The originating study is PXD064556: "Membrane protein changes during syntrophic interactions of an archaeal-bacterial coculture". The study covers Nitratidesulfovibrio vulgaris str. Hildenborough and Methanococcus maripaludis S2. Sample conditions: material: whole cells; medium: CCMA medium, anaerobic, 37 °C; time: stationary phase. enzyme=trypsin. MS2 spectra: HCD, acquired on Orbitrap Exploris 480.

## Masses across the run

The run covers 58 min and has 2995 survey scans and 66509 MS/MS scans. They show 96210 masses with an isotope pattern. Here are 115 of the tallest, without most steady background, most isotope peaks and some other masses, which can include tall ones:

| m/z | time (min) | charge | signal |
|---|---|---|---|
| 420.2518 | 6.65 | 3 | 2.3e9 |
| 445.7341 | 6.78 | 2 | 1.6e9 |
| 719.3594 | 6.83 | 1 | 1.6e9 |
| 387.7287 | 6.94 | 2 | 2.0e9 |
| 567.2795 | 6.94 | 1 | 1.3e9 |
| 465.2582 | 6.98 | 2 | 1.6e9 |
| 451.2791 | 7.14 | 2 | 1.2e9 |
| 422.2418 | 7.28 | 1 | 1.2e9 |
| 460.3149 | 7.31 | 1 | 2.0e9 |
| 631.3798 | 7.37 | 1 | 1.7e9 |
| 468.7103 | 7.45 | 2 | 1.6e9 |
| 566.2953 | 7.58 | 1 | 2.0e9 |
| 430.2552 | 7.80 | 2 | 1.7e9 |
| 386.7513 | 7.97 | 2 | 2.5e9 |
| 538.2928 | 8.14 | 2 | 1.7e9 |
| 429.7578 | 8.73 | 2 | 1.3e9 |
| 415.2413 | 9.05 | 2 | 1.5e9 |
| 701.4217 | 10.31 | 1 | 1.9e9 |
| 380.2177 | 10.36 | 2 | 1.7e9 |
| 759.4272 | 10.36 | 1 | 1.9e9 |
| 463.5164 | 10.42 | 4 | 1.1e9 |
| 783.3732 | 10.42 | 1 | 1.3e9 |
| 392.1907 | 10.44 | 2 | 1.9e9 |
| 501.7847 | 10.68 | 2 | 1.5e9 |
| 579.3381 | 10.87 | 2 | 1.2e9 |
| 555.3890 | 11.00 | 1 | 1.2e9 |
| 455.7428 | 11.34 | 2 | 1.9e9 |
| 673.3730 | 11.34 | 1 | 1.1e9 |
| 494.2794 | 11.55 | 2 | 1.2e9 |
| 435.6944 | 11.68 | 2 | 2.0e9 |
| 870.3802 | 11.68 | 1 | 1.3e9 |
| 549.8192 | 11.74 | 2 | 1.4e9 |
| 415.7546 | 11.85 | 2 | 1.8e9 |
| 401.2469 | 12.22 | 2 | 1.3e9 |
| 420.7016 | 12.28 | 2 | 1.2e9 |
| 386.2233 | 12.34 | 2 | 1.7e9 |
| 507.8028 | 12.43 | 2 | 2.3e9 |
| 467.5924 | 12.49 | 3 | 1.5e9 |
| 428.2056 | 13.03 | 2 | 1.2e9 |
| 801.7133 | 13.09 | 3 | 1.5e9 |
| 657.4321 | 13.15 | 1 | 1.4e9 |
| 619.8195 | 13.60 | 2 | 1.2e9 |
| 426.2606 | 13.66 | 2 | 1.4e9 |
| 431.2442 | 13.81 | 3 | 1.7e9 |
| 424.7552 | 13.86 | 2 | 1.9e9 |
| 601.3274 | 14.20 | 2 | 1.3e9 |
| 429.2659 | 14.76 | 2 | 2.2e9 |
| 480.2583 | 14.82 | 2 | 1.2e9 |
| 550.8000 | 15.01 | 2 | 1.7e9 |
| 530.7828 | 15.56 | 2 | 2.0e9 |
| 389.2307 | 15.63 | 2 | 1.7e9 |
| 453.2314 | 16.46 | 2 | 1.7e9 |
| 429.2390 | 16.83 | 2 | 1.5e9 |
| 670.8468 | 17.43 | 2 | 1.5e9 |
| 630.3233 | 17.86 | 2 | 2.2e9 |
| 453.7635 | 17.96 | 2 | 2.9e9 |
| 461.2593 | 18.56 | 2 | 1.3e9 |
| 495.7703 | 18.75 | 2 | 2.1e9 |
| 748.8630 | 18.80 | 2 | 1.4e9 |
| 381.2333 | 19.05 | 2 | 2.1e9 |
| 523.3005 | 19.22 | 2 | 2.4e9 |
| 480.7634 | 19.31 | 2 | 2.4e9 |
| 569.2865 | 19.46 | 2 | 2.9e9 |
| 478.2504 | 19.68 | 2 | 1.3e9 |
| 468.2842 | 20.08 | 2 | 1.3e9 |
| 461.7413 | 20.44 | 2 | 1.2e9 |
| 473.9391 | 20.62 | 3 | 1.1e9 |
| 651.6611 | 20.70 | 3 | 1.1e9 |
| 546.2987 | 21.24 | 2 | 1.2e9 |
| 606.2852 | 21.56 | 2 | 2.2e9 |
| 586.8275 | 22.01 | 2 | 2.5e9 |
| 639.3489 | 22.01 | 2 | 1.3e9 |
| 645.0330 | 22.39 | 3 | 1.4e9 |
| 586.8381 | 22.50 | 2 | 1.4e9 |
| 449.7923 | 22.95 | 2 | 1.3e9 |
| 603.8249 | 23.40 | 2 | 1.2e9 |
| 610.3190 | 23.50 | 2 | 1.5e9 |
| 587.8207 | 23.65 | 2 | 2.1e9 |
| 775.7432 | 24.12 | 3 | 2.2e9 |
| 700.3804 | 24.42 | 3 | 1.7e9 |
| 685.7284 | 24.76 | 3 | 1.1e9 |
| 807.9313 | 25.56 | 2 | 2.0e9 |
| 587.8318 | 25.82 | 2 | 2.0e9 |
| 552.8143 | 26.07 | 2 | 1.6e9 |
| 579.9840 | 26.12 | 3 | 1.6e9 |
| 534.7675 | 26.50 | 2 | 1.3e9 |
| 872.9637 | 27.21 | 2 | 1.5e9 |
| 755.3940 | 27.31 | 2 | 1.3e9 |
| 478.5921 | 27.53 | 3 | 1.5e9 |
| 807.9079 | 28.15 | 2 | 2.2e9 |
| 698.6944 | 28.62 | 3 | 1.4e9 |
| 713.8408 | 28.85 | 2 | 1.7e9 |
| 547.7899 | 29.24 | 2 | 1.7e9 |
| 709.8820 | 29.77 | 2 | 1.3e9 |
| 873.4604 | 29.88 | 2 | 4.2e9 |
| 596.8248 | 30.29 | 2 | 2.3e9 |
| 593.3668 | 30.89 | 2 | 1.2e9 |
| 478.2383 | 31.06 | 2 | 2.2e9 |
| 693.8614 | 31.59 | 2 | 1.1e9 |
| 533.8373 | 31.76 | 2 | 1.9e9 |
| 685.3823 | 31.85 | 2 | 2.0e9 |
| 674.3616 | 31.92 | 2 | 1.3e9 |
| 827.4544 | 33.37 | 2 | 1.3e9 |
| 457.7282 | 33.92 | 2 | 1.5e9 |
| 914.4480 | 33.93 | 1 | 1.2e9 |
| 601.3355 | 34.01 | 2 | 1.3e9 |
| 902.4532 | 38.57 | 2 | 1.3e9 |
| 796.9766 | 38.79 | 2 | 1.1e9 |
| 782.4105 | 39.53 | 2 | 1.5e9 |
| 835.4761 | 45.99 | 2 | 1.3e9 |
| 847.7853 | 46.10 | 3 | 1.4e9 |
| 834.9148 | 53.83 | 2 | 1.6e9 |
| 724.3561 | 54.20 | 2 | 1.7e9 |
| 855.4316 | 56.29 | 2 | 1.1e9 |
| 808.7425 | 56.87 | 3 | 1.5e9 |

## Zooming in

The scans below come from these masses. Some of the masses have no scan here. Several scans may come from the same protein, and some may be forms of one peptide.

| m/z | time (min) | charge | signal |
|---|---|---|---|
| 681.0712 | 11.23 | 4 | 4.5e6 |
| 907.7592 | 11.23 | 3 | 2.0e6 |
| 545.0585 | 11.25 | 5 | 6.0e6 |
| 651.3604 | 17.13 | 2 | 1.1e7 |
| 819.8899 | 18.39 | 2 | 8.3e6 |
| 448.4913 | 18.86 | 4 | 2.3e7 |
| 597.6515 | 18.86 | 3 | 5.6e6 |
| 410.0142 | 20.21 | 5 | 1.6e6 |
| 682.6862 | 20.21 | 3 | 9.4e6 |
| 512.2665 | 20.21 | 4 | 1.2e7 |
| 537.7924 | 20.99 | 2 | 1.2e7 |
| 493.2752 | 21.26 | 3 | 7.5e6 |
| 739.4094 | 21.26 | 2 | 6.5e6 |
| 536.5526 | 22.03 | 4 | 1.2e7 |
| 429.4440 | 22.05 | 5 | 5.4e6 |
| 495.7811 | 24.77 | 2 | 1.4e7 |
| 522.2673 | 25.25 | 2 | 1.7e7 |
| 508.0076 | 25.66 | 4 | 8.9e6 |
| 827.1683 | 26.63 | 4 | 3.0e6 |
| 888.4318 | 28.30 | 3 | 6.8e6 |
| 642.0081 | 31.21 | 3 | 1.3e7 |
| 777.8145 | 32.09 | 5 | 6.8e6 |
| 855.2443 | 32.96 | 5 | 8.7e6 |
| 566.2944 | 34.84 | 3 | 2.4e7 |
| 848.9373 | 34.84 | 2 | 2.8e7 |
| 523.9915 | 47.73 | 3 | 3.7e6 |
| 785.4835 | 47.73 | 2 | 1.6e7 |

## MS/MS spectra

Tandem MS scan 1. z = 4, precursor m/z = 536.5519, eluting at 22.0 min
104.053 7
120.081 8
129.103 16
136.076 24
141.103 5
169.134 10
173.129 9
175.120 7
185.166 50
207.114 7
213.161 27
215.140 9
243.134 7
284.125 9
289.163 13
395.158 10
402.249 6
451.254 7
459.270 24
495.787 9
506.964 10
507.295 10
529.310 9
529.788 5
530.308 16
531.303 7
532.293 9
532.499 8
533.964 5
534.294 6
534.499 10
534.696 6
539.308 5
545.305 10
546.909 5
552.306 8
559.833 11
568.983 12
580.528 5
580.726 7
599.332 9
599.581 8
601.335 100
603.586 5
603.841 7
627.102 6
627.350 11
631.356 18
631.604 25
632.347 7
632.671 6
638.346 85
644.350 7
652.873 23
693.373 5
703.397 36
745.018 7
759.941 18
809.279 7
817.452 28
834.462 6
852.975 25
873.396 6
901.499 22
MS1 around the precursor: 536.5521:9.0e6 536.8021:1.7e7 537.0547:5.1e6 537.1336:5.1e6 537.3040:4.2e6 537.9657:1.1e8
Best match: VLEPADLTWKRPAHGISPR
Estimated probability: 99%
Ions assigned: 601.34 -> y16 3+, 185.17 -> a2, 703.40 -> y12 2+, 817.45 -> y14 2+, 213.16 -> b2, 852.98 -> y15 2+, 652.87 -> y11 2+, 901.50 -> y16 2+, 759.94 -> y13 2+, 568.98 -> y15 3+, 559.83 -> y10 2+, 507.30 -> y13 3+ iso1, 506.96 -> y13 3+, 545.31 -> y14 3+, 215.14 -> internal LT, 495.79 -> y9 2+, 529.31 -> y5, 284.13 -> internal PAD, 532.29 -> p-NH3 4+, 243.13 -> internal LE, 644.35 -> y17 3+, 175.12 -> y1, 451.25 -> y16 4+, 834.46 -> y8

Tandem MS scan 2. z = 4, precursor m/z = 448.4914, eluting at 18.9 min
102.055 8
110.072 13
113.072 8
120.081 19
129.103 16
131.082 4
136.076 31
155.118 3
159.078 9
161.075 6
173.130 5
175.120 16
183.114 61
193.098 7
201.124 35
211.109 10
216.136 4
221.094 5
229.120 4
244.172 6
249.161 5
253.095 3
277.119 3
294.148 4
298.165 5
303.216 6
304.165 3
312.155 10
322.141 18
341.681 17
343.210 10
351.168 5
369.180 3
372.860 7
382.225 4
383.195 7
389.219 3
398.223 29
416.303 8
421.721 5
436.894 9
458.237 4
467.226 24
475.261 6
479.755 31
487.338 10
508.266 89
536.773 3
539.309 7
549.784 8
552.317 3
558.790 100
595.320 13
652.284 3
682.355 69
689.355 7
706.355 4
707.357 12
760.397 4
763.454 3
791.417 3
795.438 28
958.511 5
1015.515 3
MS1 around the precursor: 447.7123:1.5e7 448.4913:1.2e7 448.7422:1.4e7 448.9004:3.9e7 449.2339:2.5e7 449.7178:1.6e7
Best match: HDKFWKGEFEALKR
Estimated probability: 90%
Ions assigned: 120.08 -> imm F, 175.12 -> y1, 110.07 -> imm H, 487.34 -> y4, 416.30 -> y3, 102.06 -> imm E, 539.31 -> y9 2+, 244.17 -> y4 2+, 303.22 -> y2, 475.26 -> y8 2+, 298.17 -> y7 3+, 421.72 -> b6 2+, 382.23 -> y6 2+, 253.10 -> b2, 763.45 -> y6
Probably co-isolated: EVTGYISKYER, charge 3, m/z 448.90; its peaks: 229.12 -> b2, 304.17 -> y2, 467.23 -> y3, 595.32 -> y4, 682.36 -> y5, 795.44 -> y6

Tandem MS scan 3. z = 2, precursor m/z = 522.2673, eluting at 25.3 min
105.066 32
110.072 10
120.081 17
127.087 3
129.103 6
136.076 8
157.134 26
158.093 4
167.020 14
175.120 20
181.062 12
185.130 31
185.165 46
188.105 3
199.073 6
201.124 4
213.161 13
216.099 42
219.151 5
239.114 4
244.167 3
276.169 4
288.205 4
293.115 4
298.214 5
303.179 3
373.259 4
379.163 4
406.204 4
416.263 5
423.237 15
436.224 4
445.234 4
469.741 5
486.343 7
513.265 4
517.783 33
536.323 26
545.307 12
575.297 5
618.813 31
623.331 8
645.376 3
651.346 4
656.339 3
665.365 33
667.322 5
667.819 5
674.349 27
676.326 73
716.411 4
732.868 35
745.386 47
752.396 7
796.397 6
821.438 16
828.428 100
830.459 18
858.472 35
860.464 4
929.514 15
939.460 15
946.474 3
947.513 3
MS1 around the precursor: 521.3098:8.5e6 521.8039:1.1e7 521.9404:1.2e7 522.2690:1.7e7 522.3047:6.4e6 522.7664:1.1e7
Best match: SQYELFTR
Estimated probability: 99%
Ions assigned: 828.43 -> y6, 216.10 -> b2, 665.37 -> y5, 536.32 -> y4, 175.12 -> y1, 120.08 -> imm F, 939.46 -> y7-NH3, 423.24 -> y3, 136.08 -> imm Y, 199.07 -> b2-NH3, 469.74 -> y7-H2O 2+, 158.09 -> y1-NH3, 276.17 -> y2, 379.16 -> b3, 188.11 -> a2
Probably co-isolated: LALAEELQR, charge 2, m/z 521.80; its peaks: 185.13 -> b2, 298.21 -> b3, 303.18 -> y2, 416.26 -> y3, 545.31 -> y4, 674.35 -> y5, 745.39 -> y6, 858.47 -> y7, 929.51 -> y8

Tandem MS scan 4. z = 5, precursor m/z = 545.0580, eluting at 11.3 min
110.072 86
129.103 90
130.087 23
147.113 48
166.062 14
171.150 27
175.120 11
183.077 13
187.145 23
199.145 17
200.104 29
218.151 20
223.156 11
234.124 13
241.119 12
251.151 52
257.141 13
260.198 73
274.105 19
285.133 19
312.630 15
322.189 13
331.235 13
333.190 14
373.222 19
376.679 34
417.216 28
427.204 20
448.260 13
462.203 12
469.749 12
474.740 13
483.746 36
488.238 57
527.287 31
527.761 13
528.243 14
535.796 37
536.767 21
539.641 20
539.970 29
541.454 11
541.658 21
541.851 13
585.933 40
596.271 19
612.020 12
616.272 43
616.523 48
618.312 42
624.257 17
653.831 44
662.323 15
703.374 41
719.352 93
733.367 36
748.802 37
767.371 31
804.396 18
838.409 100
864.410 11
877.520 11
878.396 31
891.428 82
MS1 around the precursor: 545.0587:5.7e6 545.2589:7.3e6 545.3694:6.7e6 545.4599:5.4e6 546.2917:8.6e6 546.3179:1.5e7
Best match: HFSHDKTLPGNDHYHAMDKDDLK
Estimated probability: 99%
Ions assigned: 129.10 -> y1-H2O, 110.07 -> imm H, 260.20 -> y2, 147.11 -> y1, 585.93 -> y15 3+, 483.75 -> b8 2+, 733.37 -> y6, 376.68 -> b6 2+, 878.40 -> y15 2+, 130.09 -> y1-NH3, 541.66 -> p-NH3 5+, 536.77 -> y9 2+, 427.20 -> b7 2+, 285.13 -> b2, 596.27 -> b15 3+, 624.26 -> b5, 312.63 -> b5 2+, 528.24 -> y9-NH3 2+, 257.14 -> a2, 527.76 -> y9-H2O 2+, 474.74 -> b8-H2O 2+, 541.45 -> p-H2O 5+, 864.41 -> y7

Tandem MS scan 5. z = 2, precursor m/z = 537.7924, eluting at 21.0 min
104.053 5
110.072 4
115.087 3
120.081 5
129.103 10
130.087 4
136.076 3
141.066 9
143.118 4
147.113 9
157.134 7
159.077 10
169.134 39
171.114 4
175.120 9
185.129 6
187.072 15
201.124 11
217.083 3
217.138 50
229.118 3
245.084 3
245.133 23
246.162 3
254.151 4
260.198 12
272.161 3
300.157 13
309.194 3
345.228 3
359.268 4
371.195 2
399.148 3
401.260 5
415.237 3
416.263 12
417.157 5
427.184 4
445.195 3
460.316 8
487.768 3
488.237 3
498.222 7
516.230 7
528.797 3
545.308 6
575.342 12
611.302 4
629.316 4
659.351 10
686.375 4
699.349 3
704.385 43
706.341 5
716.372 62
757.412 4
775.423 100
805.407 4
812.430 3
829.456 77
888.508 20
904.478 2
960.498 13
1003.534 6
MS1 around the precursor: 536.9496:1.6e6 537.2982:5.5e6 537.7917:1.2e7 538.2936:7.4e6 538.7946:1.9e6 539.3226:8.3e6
Best match: ADIAEDTVLK
Estimated probability: 99%
Ions assigned: 775.42 -> y7, 704.39 -> y6, 888.51 -> y8, 187.07 -> b2, 300.16 -> b3, 260.20 -> y2, 575.34 -> y5, 159.08 -> a2, 129.10 -> y1-H2O, 147.11 -> y1, 460.32 -> y4, 1003.53 -> y9, 359.27 -> y3, 130.09 -> y1-NH3, 686.38 -> y6-H2O, 757.41 -> y7-H2O, 272.16 -> a3, 445.20 -> internal EDTV, 371.20 -> b4

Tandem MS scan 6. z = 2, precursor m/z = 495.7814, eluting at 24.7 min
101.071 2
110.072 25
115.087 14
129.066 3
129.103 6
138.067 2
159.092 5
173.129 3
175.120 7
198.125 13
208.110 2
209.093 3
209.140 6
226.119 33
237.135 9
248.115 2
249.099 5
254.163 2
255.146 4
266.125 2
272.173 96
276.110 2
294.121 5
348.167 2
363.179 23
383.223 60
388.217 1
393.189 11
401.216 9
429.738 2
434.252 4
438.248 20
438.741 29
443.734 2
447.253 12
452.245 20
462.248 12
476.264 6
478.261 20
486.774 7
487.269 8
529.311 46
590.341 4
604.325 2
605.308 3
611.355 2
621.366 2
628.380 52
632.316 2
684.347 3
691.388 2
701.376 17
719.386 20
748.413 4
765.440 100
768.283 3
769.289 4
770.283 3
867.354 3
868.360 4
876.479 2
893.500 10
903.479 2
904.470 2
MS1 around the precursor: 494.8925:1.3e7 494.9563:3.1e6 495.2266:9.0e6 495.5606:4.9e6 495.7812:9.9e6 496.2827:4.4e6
Best match: unassigned

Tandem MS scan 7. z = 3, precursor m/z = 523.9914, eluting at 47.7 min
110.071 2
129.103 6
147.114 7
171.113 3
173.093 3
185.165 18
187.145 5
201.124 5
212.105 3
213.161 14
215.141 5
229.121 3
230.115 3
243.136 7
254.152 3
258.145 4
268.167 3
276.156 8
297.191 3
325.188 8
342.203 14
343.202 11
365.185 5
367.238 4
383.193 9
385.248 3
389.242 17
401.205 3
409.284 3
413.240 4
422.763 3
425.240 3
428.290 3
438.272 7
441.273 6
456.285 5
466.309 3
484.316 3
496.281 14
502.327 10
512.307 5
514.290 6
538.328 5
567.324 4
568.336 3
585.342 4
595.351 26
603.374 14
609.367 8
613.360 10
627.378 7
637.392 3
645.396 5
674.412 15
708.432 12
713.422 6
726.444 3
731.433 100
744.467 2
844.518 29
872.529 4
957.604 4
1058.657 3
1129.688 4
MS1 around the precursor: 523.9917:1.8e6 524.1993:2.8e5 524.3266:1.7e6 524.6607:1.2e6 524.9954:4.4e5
Best match: VLEVATLLGATILEK
Estimated probability: 99%
Ions assigned: 731.43 -> y7, 844.52 -> y8, 595.35 -> b6-H2O, 185.17 -> a2, 389.24 -> y3, 674.41 -> y6, 342.20 -> b3, 603.37 -> y5, 213.16 -> b2, 708.43 -> b7-H2O, 343.20 -> internal LGAT, 613.36 -> b6, 502.33 -> y4, 276.16 -> y2, 147.11 -> y1, 243.14 -> internal LE, 129.10 -> y1-H2O, 713.42 -> y7-H2O, 441.27 -> b4, 512.31 -> b5, 215.14 -> internal TL, 201.12 -> internal EV-CO, 187.15 -> internal TL-CO, 413.24 -> internal LEVA, 957.60 -> y9, 258.15 -> y2-H2O, 1129.69 -> y11, 171.11 -> internal VA, 230.12 -> internal GAT, 1058.66 -> y10, 484.32 -> y4-H2O, 726.44 -> b7, 229.12 -> internal EV, 422.76 -> y8 2+, 385.25 -> internal VATL, 212.11 -> internal GAT-H2O, 401.21 -> internal EVAT, 173.09 -> internal AT

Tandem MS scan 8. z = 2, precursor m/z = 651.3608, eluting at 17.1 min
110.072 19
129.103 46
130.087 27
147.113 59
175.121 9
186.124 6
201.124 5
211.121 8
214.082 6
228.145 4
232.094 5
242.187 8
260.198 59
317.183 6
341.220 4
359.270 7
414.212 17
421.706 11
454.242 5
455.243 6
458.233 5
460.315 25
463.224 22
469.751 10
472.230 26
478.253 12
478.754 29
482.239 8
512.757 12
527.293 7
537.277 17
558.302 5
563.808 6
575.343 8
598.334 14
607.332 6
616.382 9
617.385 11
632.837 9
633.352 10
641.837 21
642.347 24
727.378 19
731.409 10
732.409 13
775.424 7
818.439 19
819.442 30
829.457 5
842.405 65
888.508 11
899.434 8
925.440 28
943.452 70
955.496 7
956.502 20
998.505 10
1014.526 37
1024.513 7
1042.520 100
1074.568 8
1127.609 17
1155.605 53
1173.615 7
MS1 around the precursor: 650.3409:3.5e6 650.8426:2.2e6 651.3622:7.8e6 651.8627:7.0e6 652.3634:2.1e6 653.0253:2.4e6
Against scan 5, this peptide measures about 227.14 Da heavier. Recurring here: that scan's y1, y2, y3, y4, y5, y7 and y8. Moved by the same mass: scan 5's b2 to 414.21 (b4 here), b3 to 527.29 (b5 here), b4 to 598.33 (b6 here).
Best match: ARADIAEDTVLK
Estimated probability: 99%
Ions assigned: 1042.52 -> b10, 943.45 -> b9, 842.41 -> b8, 147.11 -> y1, 260.20 -> y2, 1155.61 -> b11, 129.10 -> y1-H2O, 1014.53 -> a10, 925.44 -> b9-H2O, 130.09 -> y1-NH3, 472.23 -> b9 2+, 460.32 -> y4, 463.22 -> b9-H2O 2+, 727.38 -> b7, 1127.61 -> a11, 414.21 -> b4, 598.33 -> b6, 512.76 -> b10-H2O 2+, 421.71 -> b8 2+, 888.51 -> y8, 242.19 -> y2-H2O, 1074.57 -> y10, 575.34 -> y5, 211.12 -> b2-NH3, 775.42 -> y7, 1024.51 -> b10-H2O, 527.29 -> b5, 359.27 -> y3, 607.33 -> y11-NH3 2+, 201.12 -> internal TV, 228.15 -> b2

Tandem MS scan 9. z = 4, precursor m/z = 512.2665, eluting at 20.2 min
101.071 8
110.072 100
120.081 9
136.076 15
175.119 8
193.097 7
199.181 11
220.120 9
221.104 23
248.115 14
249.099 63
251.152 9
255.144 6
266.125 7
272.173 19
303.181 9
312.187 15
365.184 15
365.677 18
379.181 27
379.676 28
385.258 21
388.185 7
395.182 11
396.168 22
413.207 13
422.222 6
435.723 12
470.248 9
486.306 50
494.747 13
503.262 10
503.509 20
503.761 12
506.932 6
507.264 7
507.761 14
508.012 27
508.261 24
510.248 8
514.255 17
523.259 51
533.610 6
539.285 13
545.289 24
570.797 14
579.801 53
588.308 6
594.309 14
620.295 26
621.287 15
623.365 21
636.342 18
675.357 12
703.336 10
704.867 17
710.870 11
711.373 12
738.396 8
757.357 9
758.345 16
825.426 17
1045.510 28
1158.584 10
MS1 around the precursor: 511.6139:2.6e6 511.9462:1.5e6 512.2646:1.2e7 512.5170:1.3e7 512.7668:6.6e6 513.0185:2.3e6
Best match: QHFPQHLIGYSDHTLPR
Estimated probability: 99%
Ions assigned: 110.07 -> imm H, 249.10 -> b2-NH3, 579.80 -> y10 2+, 523.26 -> y9 2+, 486.31 -> y4, 379.68 -> b6-NH3 2+, 1045.51 -> y9, 508.01 -> p-NH3 4+, 379.18 -> b6-H2O 2+, 620.30 -> b5-H2O, 545.29 -> y14 3+, 508.26 -> p-NH3 4+ iso1, 396.17 -> b3-NH3, 623.37 -> y5, 385.26 -> y3, 272.17 -> y2, 636.34 -> y11 2+, 704.87 -> y12 2+, 825.43 -> y7, 514.26 -> y9-H2O 2+, 758.35 -> b6-NH3, 136.08 -> imm Y, 312.19 -> y5 2+, 621.29 -> b5-NH3, 248.12 -> b2-H2O, 594.31 -> y15 3+, 507.76 -> p-H2O 4+, 570.80 -> y10-H2O 2+, 494.75 -> y8 2+, 435.72 -> b7-H2O 2+, 395.18 -> b3-H2O, 1158.58 -> y10, 703.34 -> b12-H2O 2+, 470.25 -> y12 3+, 757.36 -> b6-H2O, 303.18 -> y5-H2O 2+, 251.15 -> internal HL, 120.08 -> imm F, 510.25 -> b4, 175.12 -> y1, 738.40 -> y6, 101.07 -> a1, 266.13 -> b2, 388.19 -> b6 2+, 255.14 -> y2-NH3

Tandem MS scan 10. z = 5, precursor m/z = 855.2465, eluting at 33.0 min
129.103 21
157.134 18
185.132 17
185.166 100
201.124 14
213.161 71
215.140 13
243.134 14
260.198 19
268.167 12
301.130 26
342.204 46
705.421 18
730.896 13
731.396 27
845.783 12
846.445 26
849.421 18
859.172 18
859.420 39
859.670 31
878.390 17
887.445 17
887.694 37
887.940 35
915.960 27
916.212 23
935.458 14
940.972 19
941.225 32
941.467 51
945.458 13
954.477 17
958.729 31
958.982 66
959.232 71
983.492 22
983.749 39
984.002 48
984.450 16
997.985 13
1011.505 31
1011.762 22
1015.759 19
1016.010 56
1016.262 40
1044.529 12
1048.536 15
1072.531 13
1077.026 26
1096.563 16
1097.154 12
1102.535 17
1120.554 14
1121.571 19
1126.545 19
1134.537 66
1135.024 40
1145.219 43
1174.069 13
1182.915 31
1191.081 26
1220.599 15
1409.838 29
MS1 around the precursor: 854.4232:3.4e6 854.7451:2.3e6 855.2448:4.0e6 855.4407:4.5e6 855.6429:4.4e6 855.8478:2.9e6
Best match: VLEVATLLGATILEKHFSHDKTLPGNDHYHAMDKDDLK
Estimated probability: 60%
Ions assigned: 185.17 -> a2, 213.16 -> b2, 342.20 -> b3, 1145.22 -> y30 3+, 1182.92 -> y31 3+, 129.10 -> y1-H2O, 260.20 -> y2, 878.39 -> y15 2+, 1102.54 -> y28 3+, 1220.60 -> y32 3+, 935.46 -> y8, 268.17 -> internal LPG

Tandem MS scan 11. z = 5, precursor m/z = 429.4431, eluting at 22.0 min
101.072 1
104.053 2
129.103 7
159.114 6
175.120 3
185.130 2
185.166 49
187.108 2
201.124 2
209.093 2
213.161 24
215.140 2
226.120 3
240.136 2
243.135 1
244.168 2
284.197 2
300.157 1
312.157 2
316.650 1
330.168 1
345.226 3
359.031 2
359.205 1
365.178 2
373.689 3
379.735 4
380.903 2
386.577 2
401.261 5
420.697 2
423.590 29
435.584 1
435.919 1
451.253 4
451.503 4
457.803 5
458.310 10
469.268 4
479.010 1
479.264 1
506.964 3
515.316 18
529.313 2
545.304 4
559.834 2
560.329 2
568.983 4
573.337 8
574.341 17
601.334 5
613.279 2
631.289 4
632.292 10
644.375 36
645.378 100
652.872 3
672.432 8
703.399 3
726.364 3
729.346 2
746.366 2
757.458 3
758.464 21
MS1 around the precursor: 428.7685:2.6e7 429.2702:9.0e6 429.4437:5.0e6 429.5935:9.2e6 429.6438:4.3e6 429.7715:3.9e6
Same neutral mass as scan 1, in a different charge state and at about the same time. The peaks in common include that scan's y5, y10 2+, y11 2+, y12 2+, y13 3+, y14 3+, y15 3+ and y16 3+.
Best match: VLEPADLTWKRPAHGISPR
Estimated probability: 99%
Ions assigned: 185.17 -> a2, 213.16 -> b2, 601.33 -> y16 3+, 545.30 -> y14 3+, 568.98 -> y15 3+, 469.27 -> y12 3+, 652.87 -> y11 2+, 175.12 -> y1, 703.40 -> y12 2+, 506.96 -> y13 3+, 559.83 -> y10 2+, 312.16 -> internal DLT-H2O, 529.31 -> y5, 300.16 -> internal ADL, 359.21 -> y3, 435.92 -> y11 3+ iso1, 435.58 -> y11 3+, 330.17 -> internal DLT
Probably co-isolated: VLADLAVR, charge 2, m/z 428.77; its peaks: 284.20 -> b3, 345.23 -> y3, 458.31 -> y4, 573.34 -> y5, 644.38 -> y6, 757.46 -> y7

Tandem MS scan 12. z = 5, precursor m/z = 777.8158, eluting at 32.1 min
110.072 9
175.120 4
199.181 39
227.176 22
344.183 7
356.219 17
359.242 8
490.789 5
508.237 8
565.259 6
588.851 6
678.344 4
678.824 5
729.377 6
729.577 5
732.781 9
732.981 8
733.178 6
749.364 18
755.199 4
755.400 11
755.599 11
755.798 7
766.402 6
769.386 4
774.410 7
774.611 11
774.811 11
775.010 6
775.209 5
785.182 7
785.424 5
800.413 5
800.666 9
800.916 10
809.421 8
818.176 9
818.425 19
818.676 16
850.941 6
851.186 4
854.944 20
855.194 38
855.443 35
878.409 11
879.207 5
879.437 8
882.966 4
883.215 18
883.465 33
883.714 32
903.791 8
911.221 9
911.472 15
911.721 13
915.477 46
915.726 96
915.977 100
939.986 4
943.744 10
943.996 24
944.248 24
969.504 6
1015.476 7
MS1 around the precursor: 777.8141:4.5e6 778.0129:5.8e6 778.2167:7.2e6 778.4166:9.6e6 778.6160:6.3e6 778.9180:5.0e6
Best match: LLELFAHRPVPADGIARPYVIAEAGVNHEGSMDIAR
Estimated probability: 90%
Ions assigned: 199.18 -> a2, 227.18 -> b2, 749.36 -> y7, 356.22 -> b3, 755.40 -> y35 5+ iso1, 755.60 -> y35 5+ iso2, 774.61 -> p-NH3 5+ iso1, 878.41 -> y8, 774.81 -> p-NH3 5+ iso2, 110.07 -> imm H, 903.79 -> y26 3+, 359.24 -> y3, 809.42 -> y23 3+, 508.24 -> y9 2+, 774.41 -> p-NH3 5+, 755.80 -> y35 5+ iso3, 1015.48 -> y9, 775.01 -> p-NH3 5+ iso3, 588.85 -> b10 2+, 565.26 -> y10 2+, 678.82 -> y13 2+, 490.79 -> b8 2+, 755.20 -> y35 5+, 175.12 -> y1

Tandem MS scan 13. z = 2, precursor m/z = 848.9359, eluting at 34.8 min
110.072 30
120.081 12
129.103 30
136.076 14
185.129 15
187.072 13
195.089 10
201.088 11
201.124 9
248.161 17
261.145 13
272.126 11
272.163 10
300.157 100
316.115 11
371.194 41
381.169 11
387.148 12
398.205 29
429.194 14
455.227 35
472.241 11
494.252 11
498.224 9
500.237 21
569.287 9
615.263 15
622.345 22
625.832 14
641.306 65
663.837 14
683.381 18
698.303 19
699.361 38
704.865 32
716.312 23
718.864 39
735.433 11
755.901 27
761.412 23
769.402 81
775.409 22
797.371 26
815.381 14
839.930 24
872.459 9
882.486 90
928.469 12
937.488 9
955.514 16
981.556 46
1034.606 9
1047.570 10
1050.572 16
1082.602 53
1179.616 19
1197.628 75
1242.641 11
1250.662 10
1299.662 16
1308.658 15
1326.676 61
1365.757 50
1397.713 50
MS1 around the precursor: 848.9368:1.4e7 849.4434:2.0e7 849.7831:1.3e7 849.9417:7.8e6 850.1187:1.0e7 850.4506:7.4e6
Relative to scan 5, the neutral mass is about 622.29 Da heavier. Recurring here: scan 5's b2, b3 and b4. Shifted by that mass: scan 5's y1 to 769.40 (y6 here), y2 to 882.49 (y7 here), y3 to 981.56 (y8 here), y4 to 1082.60 (y9 here), y5 to 1197.63 (y10 here).
Best match: ADIAEDTVLKWGHLE
Estimated probability: 99%
Ions assigned: 300.16 -> b3, 882.49 -> y7, 769.40 -> y6, 1197.63 -> y10, 641.31 -> y5, 1326.68 -> y11, 1082.60 -> y9, 1397.71 -> y12, 981.56 -> y8, 371.19 -> b4, 718.86 -> b13 2+, 699.36 -> y12 2+, 455.23 -> y4, 110.07 -> imm H, 398.21 -> y3, 755.90 -> y13 2+, 797.37 -> b8-H2O, 839.93 -> p-H2O 2+, 716.31 -> b7, 775.41 -> b14 2+, 500.24 -> b5, 1179.62 -> y10-H2O, 698.30 -> b7-H2O, 1299.66 -> b12, 185.13 -> internal IA, 615.26 -> b6, 1308.66 -> y11-H2O, 815.38 -> b8, 663.84 -> y11 2+, 261.15 -> y2, 187.07 -> b2, 928.47 -> b9, 472.24 -> a5, 201.09 -> internal AE, 1242.64 -> b11, 316.12 -> internal AED, 494.25 -> internal WGHL, 381.17 -> internal WGH, 272.16 -> a3, 195.09 -> internal GH, 201.12 -> internal TV

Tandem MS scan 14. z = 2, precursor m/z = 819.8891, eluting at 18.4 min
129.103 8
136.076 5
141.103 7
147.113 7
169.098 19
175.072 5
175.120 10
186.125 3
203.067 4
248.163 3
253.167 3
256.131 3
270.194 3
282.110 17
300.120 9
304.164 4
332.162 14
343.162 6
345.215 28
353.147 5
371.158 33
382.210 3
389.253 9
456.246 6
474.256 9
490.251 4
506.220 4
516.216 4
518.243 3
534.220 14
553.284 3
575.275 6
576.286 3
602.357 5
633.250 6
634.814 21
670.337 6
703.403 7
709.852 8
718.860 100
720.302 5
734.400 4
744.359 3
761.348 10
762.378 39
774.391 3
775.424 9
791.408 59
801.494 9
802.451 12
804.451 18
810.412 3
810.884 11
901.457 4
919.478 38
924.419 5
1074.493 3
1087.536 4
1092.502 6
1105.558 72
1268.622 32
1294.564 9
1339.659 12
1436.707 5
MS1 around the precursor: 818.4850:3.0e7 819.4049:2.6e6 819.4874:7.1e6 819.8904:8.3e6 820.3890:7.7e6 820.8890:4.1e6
Best match: DSPAYWDTTKEPTK
Estimated probability: 99%
Ions assigned: 718.86 -> y12 2+, 1105.56 -> y9, 762.38 -> y13 2+, 919.48 -> y8, 371.16 -> b4, 1268.62 -> y10, 345.22 -> y3, 634.81 -> y10 2+, 169.10 -> internal PA, 804.45 -> y7, 282.11 -> b3-H2O, 332.16 -> internal PAY, 534.22 -> b5, 1339.66 -> y11, 810.88 -> p-H2O 2+, 300.12 -> b3, 1294.56 -> b11, 474.26 -> y4, 129.10 -> y1-H2O, 709.85 -> y12-H2O 2+, 703.40 -> y6, 141.10 -> internal PA-CO, 147.11 -> y1, 456.25 -> y4-H2O, 670.34 -> y11 2+, 343.16 -> a4, 602.36 -> y5, 1436.71 -> y12, 136.08 -> imm Y, 353.15 -> b4-H2O, 720.30 -> b6, 175.07 -> a2, 203.07 -> b2, 516.22 -> b5-H2O, 248.16 -> y2, 553.28 -> y9 2+, 256.13 -> internal SPA, 518.24 -> internal PAYW

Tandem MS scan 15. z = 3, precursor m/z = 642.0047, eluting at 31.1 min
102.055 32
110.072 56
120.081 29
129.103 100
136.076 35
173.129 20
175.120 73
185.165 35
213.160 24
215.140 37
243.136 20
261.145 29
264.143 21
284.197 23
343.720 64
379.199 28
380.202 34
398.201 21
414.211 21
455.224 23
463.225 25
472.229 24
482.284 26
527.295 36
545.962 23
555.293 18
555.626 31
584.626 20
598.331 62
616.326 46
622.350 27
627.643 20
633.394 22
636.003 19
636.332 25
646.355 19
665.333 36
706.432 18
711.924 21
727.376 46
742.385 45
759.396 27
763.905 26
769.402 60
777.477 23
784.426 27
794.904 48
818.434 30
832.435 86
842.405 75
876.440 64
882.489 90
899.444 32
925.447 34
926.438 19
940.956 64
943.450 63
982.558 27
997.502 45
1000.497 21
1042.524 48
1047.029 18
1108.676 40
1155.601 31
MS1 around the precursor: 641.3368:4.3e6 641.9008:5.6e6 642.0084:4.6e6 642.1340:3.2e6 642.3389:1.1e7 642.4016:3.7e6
Against scan 13, this peptide measures about 227.14 Da heavier. Recurring here: scan 13's y2, y3, y4, y6 and y7. Shifted by that mass: that scan's b2 to 414.21 (b4 here), b3 to 527.30 (b5 here), b4 to 598.33 (b6 here), b5 to 727.38 (b7 here), b6 to 842.41 (b8 here).
Best match: ARADIAEDTVLKWGHLE
Estimated probability: 99%
Ions assigned: 882.49 -> y7, 832.44 -> b15 2+, 842.41 -> b8, 943.45 -> b9, 598.33 -> b6, 769.40 -> y6, 110.07 -> imm H, 1042.52 -> b10, 727.38 -> b7, 527.30 -> b5, 185.17 -> internal VL-CO, 925.45 -> b9-H2O, 102.06 -> imm E, 1155.60 -> b11, 261.15 -> y2, 763.91 -> b14 2+, 636.33 -> p-NH3 3+, 463.23 -> b9-H2O 2+, 213.16 -> internal VL, 472.23 -> b9 2+, 455.22 -> y4, 414.21 -> b4, 398.20 -> y3, 243.14 -> y2-H2O, 636.00 -> p-H2O 3+

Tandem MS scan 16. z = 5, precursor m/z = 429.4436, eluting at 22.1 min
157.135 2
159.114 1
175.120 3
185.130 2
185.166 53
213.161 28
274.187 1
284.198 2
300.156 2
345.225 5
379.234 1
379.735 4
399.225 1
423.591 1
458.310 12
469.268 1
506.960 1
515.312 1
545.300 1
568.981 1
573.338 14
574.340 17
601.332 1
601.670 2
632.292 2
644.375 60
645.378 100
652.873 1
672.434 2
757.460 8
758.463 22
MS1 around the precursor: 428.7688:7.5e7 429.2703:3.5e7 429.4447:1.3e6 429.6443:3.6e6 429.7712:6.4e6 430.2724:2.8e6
Same precursor as scan 11 and at about the same time. Shared peaks include scan 11's b2, y1, y11 2+, y12 3+, y13 3+, y14 3+, y15 3+ and y16 3+.
Best match: VLEPADLTWKRPAHGISPR
Estimated probability: 90%
Ions assigned: 185.17 -> a2, 213.16 -> b2, 175.12 -> y1, 300.16 -> internal ADL, 601.67 -> y16 3+ iso1, 568.98 -> y15 3+, 469.27 -> y12 3+, 652.87 -> y11 2+, 601.33 -> y16 3+, 545.30 -> y14 3+, 506.96 -> y13 3+
Probably co-isolated: VLADLAVR, charge 2, m/z 428.77; its peaks: 274.19 -> y2, 284.20 -> b3, 345.23 -> y3, 399.23 -> b4, 458.31 -> y4, 573.34 -> y5, 644.38 -> y6, 757.46 -> y7

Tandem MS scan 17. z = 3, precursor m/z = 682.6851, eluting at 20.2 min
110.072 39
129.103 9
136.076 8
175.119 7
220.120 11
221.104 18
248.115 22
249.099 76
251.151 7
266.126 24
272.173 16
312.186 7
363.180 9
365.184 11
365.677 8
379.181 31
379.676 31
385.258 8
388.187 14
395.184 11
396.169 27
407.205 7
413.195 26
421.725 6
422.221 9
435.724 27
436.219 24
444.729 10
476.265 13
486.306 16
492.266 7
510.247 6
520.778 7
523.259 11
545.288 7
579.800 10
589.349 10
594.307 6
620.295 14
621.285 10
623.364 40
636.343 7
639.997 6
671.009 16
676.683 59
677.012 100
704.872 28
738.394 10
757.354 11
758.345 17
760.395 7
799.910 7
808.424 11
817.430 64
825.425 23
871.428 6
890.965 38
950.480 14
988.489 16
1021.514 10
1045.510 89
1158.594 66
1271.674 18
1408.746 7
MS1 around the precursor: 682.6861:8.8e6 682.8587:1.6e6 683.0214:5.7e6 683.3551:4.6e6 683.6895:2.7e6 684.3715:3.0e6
Same neutral mass as scan 9, at another charge and at about the same time. Recurring here: that scan's y7, y9, y9 2+, y10, y10 2+, y11 2+, y12 2+ and y14 3+.
Best match: QHFPQHLIGYSDHTLPR
Estimated probability: 99%
Ions assigned: 677.01 -> p-NH3 3+, 1045.51 -> y9, 249.10 -> b2-NH3, 1158.59 -> y10, 817.43 -> y14 2+, 676.68 -> p-H2O 3+, 623.36 -> y5, 110.07 -> imm H, 890.97 -> y15 2+, 379.68 -> b6-NH3 2+, 379.18 -> b6-H2O 2+, 704.87 -> y12 2+, 435.72 -> b7-H2O 2+, 396.17 -> b3-NH3, 413.20 -> b3, 266.13 -> b2, 436.22 -> b7-NH3 2+, 825.43 -> y7, 248.12 -> b2-H2O, 1271.67 -> y11, 758.35 -> b6-NH3, 486.31 -> y4, 988.49 -> y8, 272.17 -> y2, 388.19 -> b6 2+, 620.30 -> b5-H2O, 950.48 -> y16-H2O 2+, 476.27 -> internal PQHL, 395.18 -> b3-H2O, 757.35 -> b6-H2O, 808.42 -> y14-H2O 2+, 523.26 -> y9 2+, 579.80 -> y10 2+, 738.39 -> y6, 621.29 -> b5-NH3, 444.73 -> b7 2+, 589.35 -> internal PQHLI, 363.18 -> internal PQH, 385.26 -> y3, 136.08 -> imm Y, 175.12 -> y1, 1408.75 -> y12, 492.27 -> b8-H2O 2+, 312.19 -> y5 2+, 760.40 -> y13-NH3 2+, 251.15 -> internal HL, 636.34 -> y11 2+, 545.29 -> y14 3+, 520.78 -> b9-H2O 2+, 640.00 -> y16 3+, 510.25 -> b4, 871.43 -> b7-NH3

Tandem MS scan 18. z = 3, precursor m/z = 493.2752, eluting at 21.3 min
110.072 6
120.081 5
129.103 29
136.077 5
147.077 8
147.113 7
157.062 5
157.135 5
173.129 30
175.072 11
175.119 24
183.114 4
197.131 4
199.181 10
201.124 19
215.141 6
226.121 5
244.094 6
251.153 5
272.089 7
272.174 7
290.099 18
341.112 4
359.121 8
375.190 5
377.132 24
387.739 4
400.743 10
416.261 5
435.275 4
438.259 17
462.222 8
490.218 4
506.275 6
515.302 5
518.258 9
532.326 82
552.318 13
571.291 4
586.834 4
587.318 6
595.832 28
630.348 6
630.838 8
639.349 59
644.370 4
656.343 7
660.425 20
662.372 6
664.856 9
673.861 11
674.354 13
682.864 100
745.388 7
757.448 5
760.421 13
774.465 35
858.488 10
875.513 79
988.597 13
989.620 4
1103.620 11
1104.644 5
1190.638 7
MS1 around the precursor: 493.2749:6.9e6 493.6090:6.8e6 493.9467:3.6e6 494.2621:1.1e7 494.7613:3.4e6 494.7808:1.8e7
Best match: ISSSDITNKPFIR
Estimated probability: 99%
Ions assigned: 682.86 -> y12 2+, 532.33 -> y4, 875.51 -> y7, 639.35 -> y11 2+, 774.47 -> y6, 173.13 -> a2, 595.83 -> y10 2+, 377.13 -> internal SSSD, 175.12 -> y1, 660.43 -> y5, 201.12 -> b2, 290.10 -> internal SSD, 438.26 -> y7 2+, 674.35 -> y12-NH3 2+, 988.60 -> y8, 552.32 -> y9 2+, 1103.62 -> y9, 673.86 -> y12-H2O 2+, 175.07 -> internal SS, 858.49 -> y7-NH3, 462.22 -> a5, 630.84 -> y11-NH3 2+, 147.08 -> internal SS-CO, 272.09 -> internal SSD-H2O, 215.14 -> internal IT, 587.32 -> y10-NH3 2+, 630.35 -> y11-H2O 2+, 157.06 -> internal SS-H2O, 120.08 -> imm F, 375.19 -> b4, 515.30 -> y4-NH3, 435.28 -> y3, 586.83 -> y10-H2O 2+, 197.13 -> internal IT-H2O, 183.11 -> b2-H2O, 387.74 -> y6 2+, 490.22 -> b5

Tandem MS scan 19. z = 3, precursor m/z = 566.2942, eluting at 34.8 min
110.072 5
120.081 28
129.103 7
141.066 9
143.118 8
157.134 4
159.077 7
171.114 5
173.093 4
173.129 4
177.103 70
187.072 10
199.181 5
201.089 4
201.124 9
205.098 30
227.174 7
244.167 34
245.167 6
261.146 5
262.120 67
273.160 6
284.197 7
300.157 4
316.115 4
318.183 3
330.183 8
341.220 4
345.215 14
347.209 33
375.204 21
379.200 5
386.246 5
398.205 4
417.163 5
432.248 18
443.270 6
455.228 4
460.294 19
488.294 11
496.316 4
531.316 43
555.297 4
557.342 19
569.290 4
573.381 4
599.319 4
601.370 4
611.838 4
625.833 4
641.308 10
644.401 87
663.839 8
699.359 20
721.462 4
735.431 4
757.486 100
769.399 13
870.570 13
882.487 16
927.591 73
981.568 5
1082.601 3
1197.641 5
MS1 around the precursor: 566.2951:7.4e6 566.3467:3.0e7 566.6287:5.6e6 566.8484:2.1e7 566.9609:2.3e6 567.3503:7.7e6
The same neutral mass as scan 13, in a different charge state and at about the same time. Recurring here: scan 13's y5, y6, y7, y8, y9, y10, y11 2+ and y12 2+.
Best match: ADIAEDTVLKWGHLE
Estimated probability: 90%
Ions assigned: 699.36 -> y12 2+, 882.49 -> y7, 769.40 -> y6, 641.31 -> y5, 187.07 -> b2, 663.84 -> y11 2+, 159.08 -> a2, 110.07 -> imm H, 981.57 -> y8, 261.15 -> y2, 1197.64 -> y10, 300.16 -> b3, 398.21 -> y3, 455.23 -> y4, 599.32 -> y10 2+, 1082.60 -> y9
Probably co-isolated: GFGLLIVSTPK, charge 2, m/z 566.35; its peaks: 205.10 -> b2, 244.17 -> y2, 262.12 -> b3, 345.22 -> y3, 375.20 -> b4, 432.25 -> y4, 531.32 -> y5, 601.37 -> b6, 644.40 -> y6, 757.49 -> y7, 870.57 -> y8, 927.59 -> y9

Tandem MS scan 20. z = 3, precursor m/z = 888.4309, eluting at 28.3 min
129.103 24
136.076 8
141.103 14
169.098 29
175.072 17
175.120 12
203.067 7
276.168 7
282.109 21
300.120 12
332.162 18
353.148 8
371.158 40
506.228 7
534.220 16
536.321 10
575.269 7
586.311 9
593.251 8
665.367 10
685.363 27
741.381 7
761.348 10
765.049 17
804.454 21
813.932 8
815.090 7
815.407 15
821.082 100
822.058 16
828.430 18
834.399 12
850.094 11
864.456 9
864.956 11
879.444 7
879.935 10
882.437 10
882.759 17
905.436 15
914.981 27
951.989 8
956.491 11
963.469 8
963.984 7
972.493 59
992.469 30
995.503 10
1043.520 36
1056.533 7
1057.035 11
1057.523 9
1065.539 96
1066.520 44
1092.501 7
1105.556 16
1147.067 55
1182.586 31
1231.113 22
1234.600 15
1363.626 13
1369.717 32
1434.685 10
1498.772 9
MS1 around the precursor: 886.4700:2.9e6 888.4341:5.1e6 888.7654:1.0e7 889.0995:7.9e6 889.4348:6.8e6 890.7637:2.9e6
Against scan 14, this peptide measures about 1024.51 Da heavier. Shared peaks include scan 14's b2, b3, b4 and b5. Shifted by that mass, divided by the ion's charge: that scan's y3 to 1369.72 (y11 here), y4 to 1498.77 (y12 here), y9 2+ to 1065.54 (y17 2+ here), y10 2+ to 1147.07 (y18 2+ here), y11 2+ to 1182.59 (y19 2+ here).
Best match: DSPAYWDTTKEPTKSQYELFTR
Estimated probability: 99%
Ions assigned: 821.08 -> y20 3+, 1065.54 -> y17 2+, 972.49 -> y16 2+, 1147.07 -> y18 2+, 371.16 -> b4, 1043.52 -> y8, 1369.72 -> y11, 1182.59 -> y19 2+, 169.10 -> internal PA, 685.36 -> y11 2+, 914.98 -> y15 2+, 1231.11 -> y20 2+, 282.11 -> b3-H2O, 332.16 -> internal PAY, 828.43 -> y6, 175.07 -> a2, 882.76 -> p-NH3 3+, 534.22 -> b5, 141.10 -> internal PA-CO, 175.12 -> y1, 300.12 -> b3, 1057.04 -> y17-H2O 2+ iso1, 956.49 -> y7, 864.96 -> y14 2+ iso1, 665.37 -> y5, 536.32 -> y4, 586.31 -> y9 2+, 1498.77 -> y12, 864.46 -> y14 2+, 813.93 -> y13 2+, 353.15 -> b4-H2O, 136.08 -> imm Y, 506.23 -> a5, 276.17 -> y2, 203.07 -> b2, 1056.53 -> y17-H2O 2+, 963.98 -> y16-NH3 2+

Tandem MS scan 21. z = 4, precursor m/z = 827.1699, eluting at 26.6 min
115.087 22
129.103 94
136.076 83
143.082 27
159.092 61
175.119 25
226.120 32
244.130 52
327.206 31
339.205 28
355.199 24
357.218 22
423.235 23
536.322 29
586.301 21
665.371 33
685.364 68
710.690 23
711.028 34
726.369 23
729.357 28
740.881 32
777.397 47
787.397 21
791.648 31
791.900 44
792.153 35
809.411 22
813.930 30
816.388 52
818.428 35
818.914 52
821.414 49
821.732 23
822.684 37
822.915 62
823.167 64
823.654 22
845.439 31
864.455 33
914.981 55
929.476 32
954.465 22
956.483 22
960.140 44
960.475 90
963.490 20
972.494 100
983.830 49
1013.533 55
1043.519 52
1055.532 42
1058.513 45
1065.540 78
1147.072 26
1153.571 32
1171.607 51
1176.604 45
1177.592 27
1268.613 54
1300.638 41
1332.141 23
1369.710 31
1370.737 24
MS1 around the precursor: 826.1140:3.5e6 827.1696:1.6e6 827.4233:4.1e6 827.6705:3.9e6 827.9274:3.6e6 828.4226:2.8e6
Against scan 20, this peptide measures about 642.38 Da heavier. Shared peaks include that scan's y11, y11 2+, y13 2+, y14 2+, y15 2+, y16 2+, y17 2+ and y18 2+. Shifted by that mass: scan 20's b2 to 845.44 (b9 here), b4 to 1013.53 (b11 here), b5 to 1176.60 (b12 here).
Best match: AATLASKDSPAYWDTTKEPTKSQYELFTR
Estimated probability: 99%
Ions assigned: 972.49 -> y16 2+, 960.48 -> y24 3+ iso1, 136.08 -> imm Y, 1065.54 -> y17 2+, 685.36 -> y11 2+, 823.17 -> p-NH3 4+ iso1, 822.92 -> p-NH3 4+, 159.09 -> imm W, 1013.53 -> b11, 914.98 -> y15 2+, 244.13 -> b3, 1043.52 -> y8, 1171.61 -> y9, 983.83 -> y25 3+, 1176.60 -> b12, 960.14 -> y24 3+, 791.90 -> y27 4+ iso1, 792.15 -> y27 4+ iso2, 711.03 -> y17 3+ iso1, 665.37 -> y5, 864.46 -> y14 2+, 226.12 -> b3-H2O, 740.88 -> y12-H2O 2+, 1369.71 -> y11, 845.44 -> b9, 327.21 -> internal PTK, 791.65 -> y27 4+, 813.93 -> y13 2+, 536.32 -> y4, 339.21 -> b4-H2O, 143.08 -> b2, 1147.07 -> y18 2+, 175.12 -> y1, 355.20 -> internal KEP, 710.69 -> y17 3+, 423.24 -> y3, 1332.14 -> y22 2+, 809.41 -> y28 4+, 357.22 -> b4, 115.09 -> a2, 956.48 -> y7, 963.49 -> y16-H2O 2+

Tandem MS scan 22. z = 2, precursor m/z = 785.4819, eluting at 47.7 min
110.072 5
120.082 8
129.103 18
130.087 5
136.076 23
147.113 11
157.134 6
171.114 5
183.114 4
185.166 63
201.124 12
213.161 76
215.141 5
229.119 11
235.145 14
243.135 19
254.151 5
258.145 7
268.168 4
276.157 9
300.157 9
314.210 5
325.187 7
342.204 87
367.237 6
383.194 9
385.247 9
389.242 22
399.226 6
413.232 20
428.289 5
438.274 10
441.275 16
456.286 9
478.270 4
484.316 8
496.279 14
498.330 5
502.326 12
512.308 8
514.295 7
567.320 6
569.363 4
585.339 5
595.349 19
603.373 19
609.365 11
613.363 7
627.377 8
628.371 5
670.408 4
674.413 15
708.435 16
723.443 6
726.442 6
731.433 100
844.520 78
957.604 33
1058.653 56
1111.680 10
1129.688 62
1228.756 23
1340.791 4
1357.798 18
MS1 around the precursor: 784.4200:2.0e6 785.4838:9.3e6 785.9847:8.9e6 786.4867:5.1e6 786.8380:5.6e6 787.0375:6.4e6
Same neutral mass as scan 7, at another charge and at about the same time. Shared peaks include that scan's y4, y5, y6, y7, y8, y9, y10 and y11.
Best match: VLEVATLLGATILEK
Estimated probability: 99%
Ions assigned: 731.43 -> y7, 342.20 -> b3, 844.52 -> y8, 213.16 -> b2, 185.17 -> a2, 1129.69 -> y11, 1058.65 -> y10, 957.60 -> y9, 1228.76 -> y12, 389.24 -> y3, 243.14 -> internal LE, 595.35 -> b6-H2O, 603.37 -> y5, 1357.80 -> y13, 129.10 -> y1-H2O, 441.28 -> b4, 708.44 -> b7-H2O, 674.41 -> y6, 502.33 -> y4, 201.12 -> internal EV-CO, 147.11 -> y1, 229.12 -> internal EV, 1111.68 -> y11-H2O, 276.16 -> y2, 385.25 -> internal VATL, 300.16 -> internal EVA, 484.32 -> y4-H2O, 512.31 -> b5, 613.36 -> b6, 258.15 -> y2-H2O, 726.44 -> b7, 215.14 -> internal TL, 314.21 -> a3, 130.09 -> y1-NH3, 171.11 -> internal VA

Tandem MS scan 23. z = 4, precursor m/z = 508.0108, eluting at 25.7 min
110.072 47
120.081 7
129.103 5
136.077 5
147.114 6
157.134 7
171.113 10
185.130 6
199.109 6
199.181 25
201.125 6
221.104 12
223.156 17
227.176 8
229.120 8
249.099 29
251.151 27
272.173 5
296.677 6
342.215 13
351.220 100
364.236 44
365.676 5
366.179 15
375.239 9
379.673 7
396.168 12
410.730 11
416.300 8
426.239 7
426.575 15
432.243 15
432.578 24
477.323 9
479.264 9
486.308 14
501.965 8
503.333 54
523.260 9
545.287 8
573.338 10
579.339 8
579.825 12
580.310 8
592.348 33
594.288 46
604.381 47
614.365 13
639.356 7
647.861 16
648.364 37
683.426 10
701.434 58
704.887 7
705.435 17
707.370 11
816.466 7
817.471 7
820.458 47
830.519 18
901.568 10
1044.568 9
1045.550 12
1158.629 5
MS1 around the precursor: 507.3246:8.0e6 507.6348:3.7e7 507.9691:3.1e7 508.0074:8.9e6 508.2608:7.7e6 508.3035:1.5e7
Against scan 17, the neutral mass is about 17.02 Da lighter. Shared peaks include that scan's y2, y4, y9 2+ and y14 3+. Shifted by that mass, divided by the ion's charge: scan 17's b2 to 249.10, b3 to 396.17, b6 2+ to 379.67.
Best match: (pyro)-QHFPQHLIGYSDHTLPR
Estimated probability: 90%
Ions assigned: 110.07 -> imm H, 594.29 -> b10-NH3 2+, 249.10 -> b2, 486.31 -> y4, 221.10 -> a2, 396.17 -> b3, 523.26 -> y9 2+, 545.29 -> y14 3+, 379.67 -> b6 2+, 120.08 -> imm F, 136.08 -> imm Y, 272.17 -> y2

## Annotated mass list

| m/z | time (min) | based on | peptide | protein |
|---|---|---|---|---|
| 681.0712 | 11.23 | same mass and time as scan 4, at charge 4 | HFSHDKTLPGNDHYHAMDKDDLK | NeuB family protein (Q72F65) |
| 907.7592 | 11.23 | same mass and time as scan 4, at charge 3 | HFSHDKTLPGNDHYHAMDKDDLK | NeuB family protein (Q72F65) |
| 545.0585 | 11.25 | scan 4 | HFSHDKTLPGNDHYHAMDKDDLK | NeuB family protein (Q72F65) |
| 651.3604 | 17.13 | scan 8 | ARADIAEDTVLK | NeuB family protein (Q72F65) |
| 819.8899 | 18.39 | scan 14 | DSPAYWDTTKEPTK | NeuB family protein (Q72F65) |
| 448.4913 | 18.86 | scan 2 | HDKFWKGEFEALKR | NeuB family protein (Q72F65) |
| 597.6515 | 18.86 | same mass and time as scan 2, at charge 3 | HDKFWKGEFEALKR | NeuB family protein (Q72F65) |
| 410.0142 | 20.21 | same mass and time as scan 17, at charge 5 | QHFPQHLIGYSDHTLPR | NeuB family protein (Q72F65) |
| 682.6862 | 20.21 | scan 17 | QHFPQHLIGYSDHTLPR | NeuB family protein (Q72F65) |
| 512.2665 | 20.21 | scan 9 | QHFPQHLIGYSDHTLPR | NeuB family protein (Q72F65) |
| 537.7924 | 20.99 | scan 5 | ADIAEDTVLK | NeuB family protein (Q72F65) |
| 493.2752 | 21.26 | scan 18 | ISSSDITNKPFIR | NeuB family protein (Q72F65) |
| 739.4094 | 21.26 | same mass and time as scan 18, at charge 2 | ISSSDITNKPFIR | NeuB family protein (Q72F65) |
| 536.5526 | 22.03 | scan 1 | VLEPADLTWKRPAHGISPR | NeuB family protein (Q72F65) |
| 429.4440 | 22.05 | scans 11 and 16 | VLEPADLTWKRPAHGISPR | NeuB family protein (Q72F65) |
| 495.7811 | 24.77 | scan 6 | unknown | - |
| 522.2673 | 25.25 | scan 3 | SQYELFTR | NeuB family protein (Q72F65) |
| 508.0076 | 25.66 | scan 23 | (pyro)-QHFPQHLIGYSDHTLPR | NeuB family protein (Q72F65) |
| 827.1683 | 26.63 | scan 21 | AATLASKDSPAYWDTTKEPTKSQYELFTR | NeuB family protein (Q72F65) |
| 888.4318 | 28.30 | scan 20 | DSPAYWDTTKEPTKSQYELFTR | NeuB family protein (Q72F65) |
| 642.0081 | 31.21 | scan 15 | ARADIAEDTVLKWGHLE | NeuB family protein (Q72F65) |
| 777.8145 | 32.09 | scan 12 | LLELFAHRPVPADGIARPYVIAEAGVNHEGSMDIAR | NeuB family protein (Q72F65) |
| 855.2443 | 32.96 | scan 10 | VLEVATLLGATILEKHFSHDKTLPGNDHYHAMDKDDLK (uncertain) | NeuB family protein (Q72F65), if the peptide is right |
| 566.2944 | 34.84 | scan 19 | ADIAEDTVLKWGHLE | NeuB family protein (Q72F65) |
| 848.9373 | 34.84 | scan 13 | ADIAEDTVLKWGHLE | NeuB family protein (Q72F65) |
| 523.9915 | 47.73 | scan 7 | VLEVATLLGATILEK | NeuB family protein (Q72F65) |
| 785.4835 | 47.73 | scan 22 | VLEVATLLGATILEK | NeuB family protein (Q72F65) |

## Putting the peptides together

- Scans 1, 2, 3, 4, 5, 7, 8, 9, 11, 12, 13, 14, 15, 16, 17, 18, 19, 20, 21, 22 and 23: 15 peptides of NeuB family protein (DVU_0349, Q72F65, Nitratidesulfovibrio vulgaris). These scans cover residues 3-38, 59-101, 132-144, 205-221, 225-262, 308-326 and 336-352 of its 352 residues. Scan 10 may belong here too.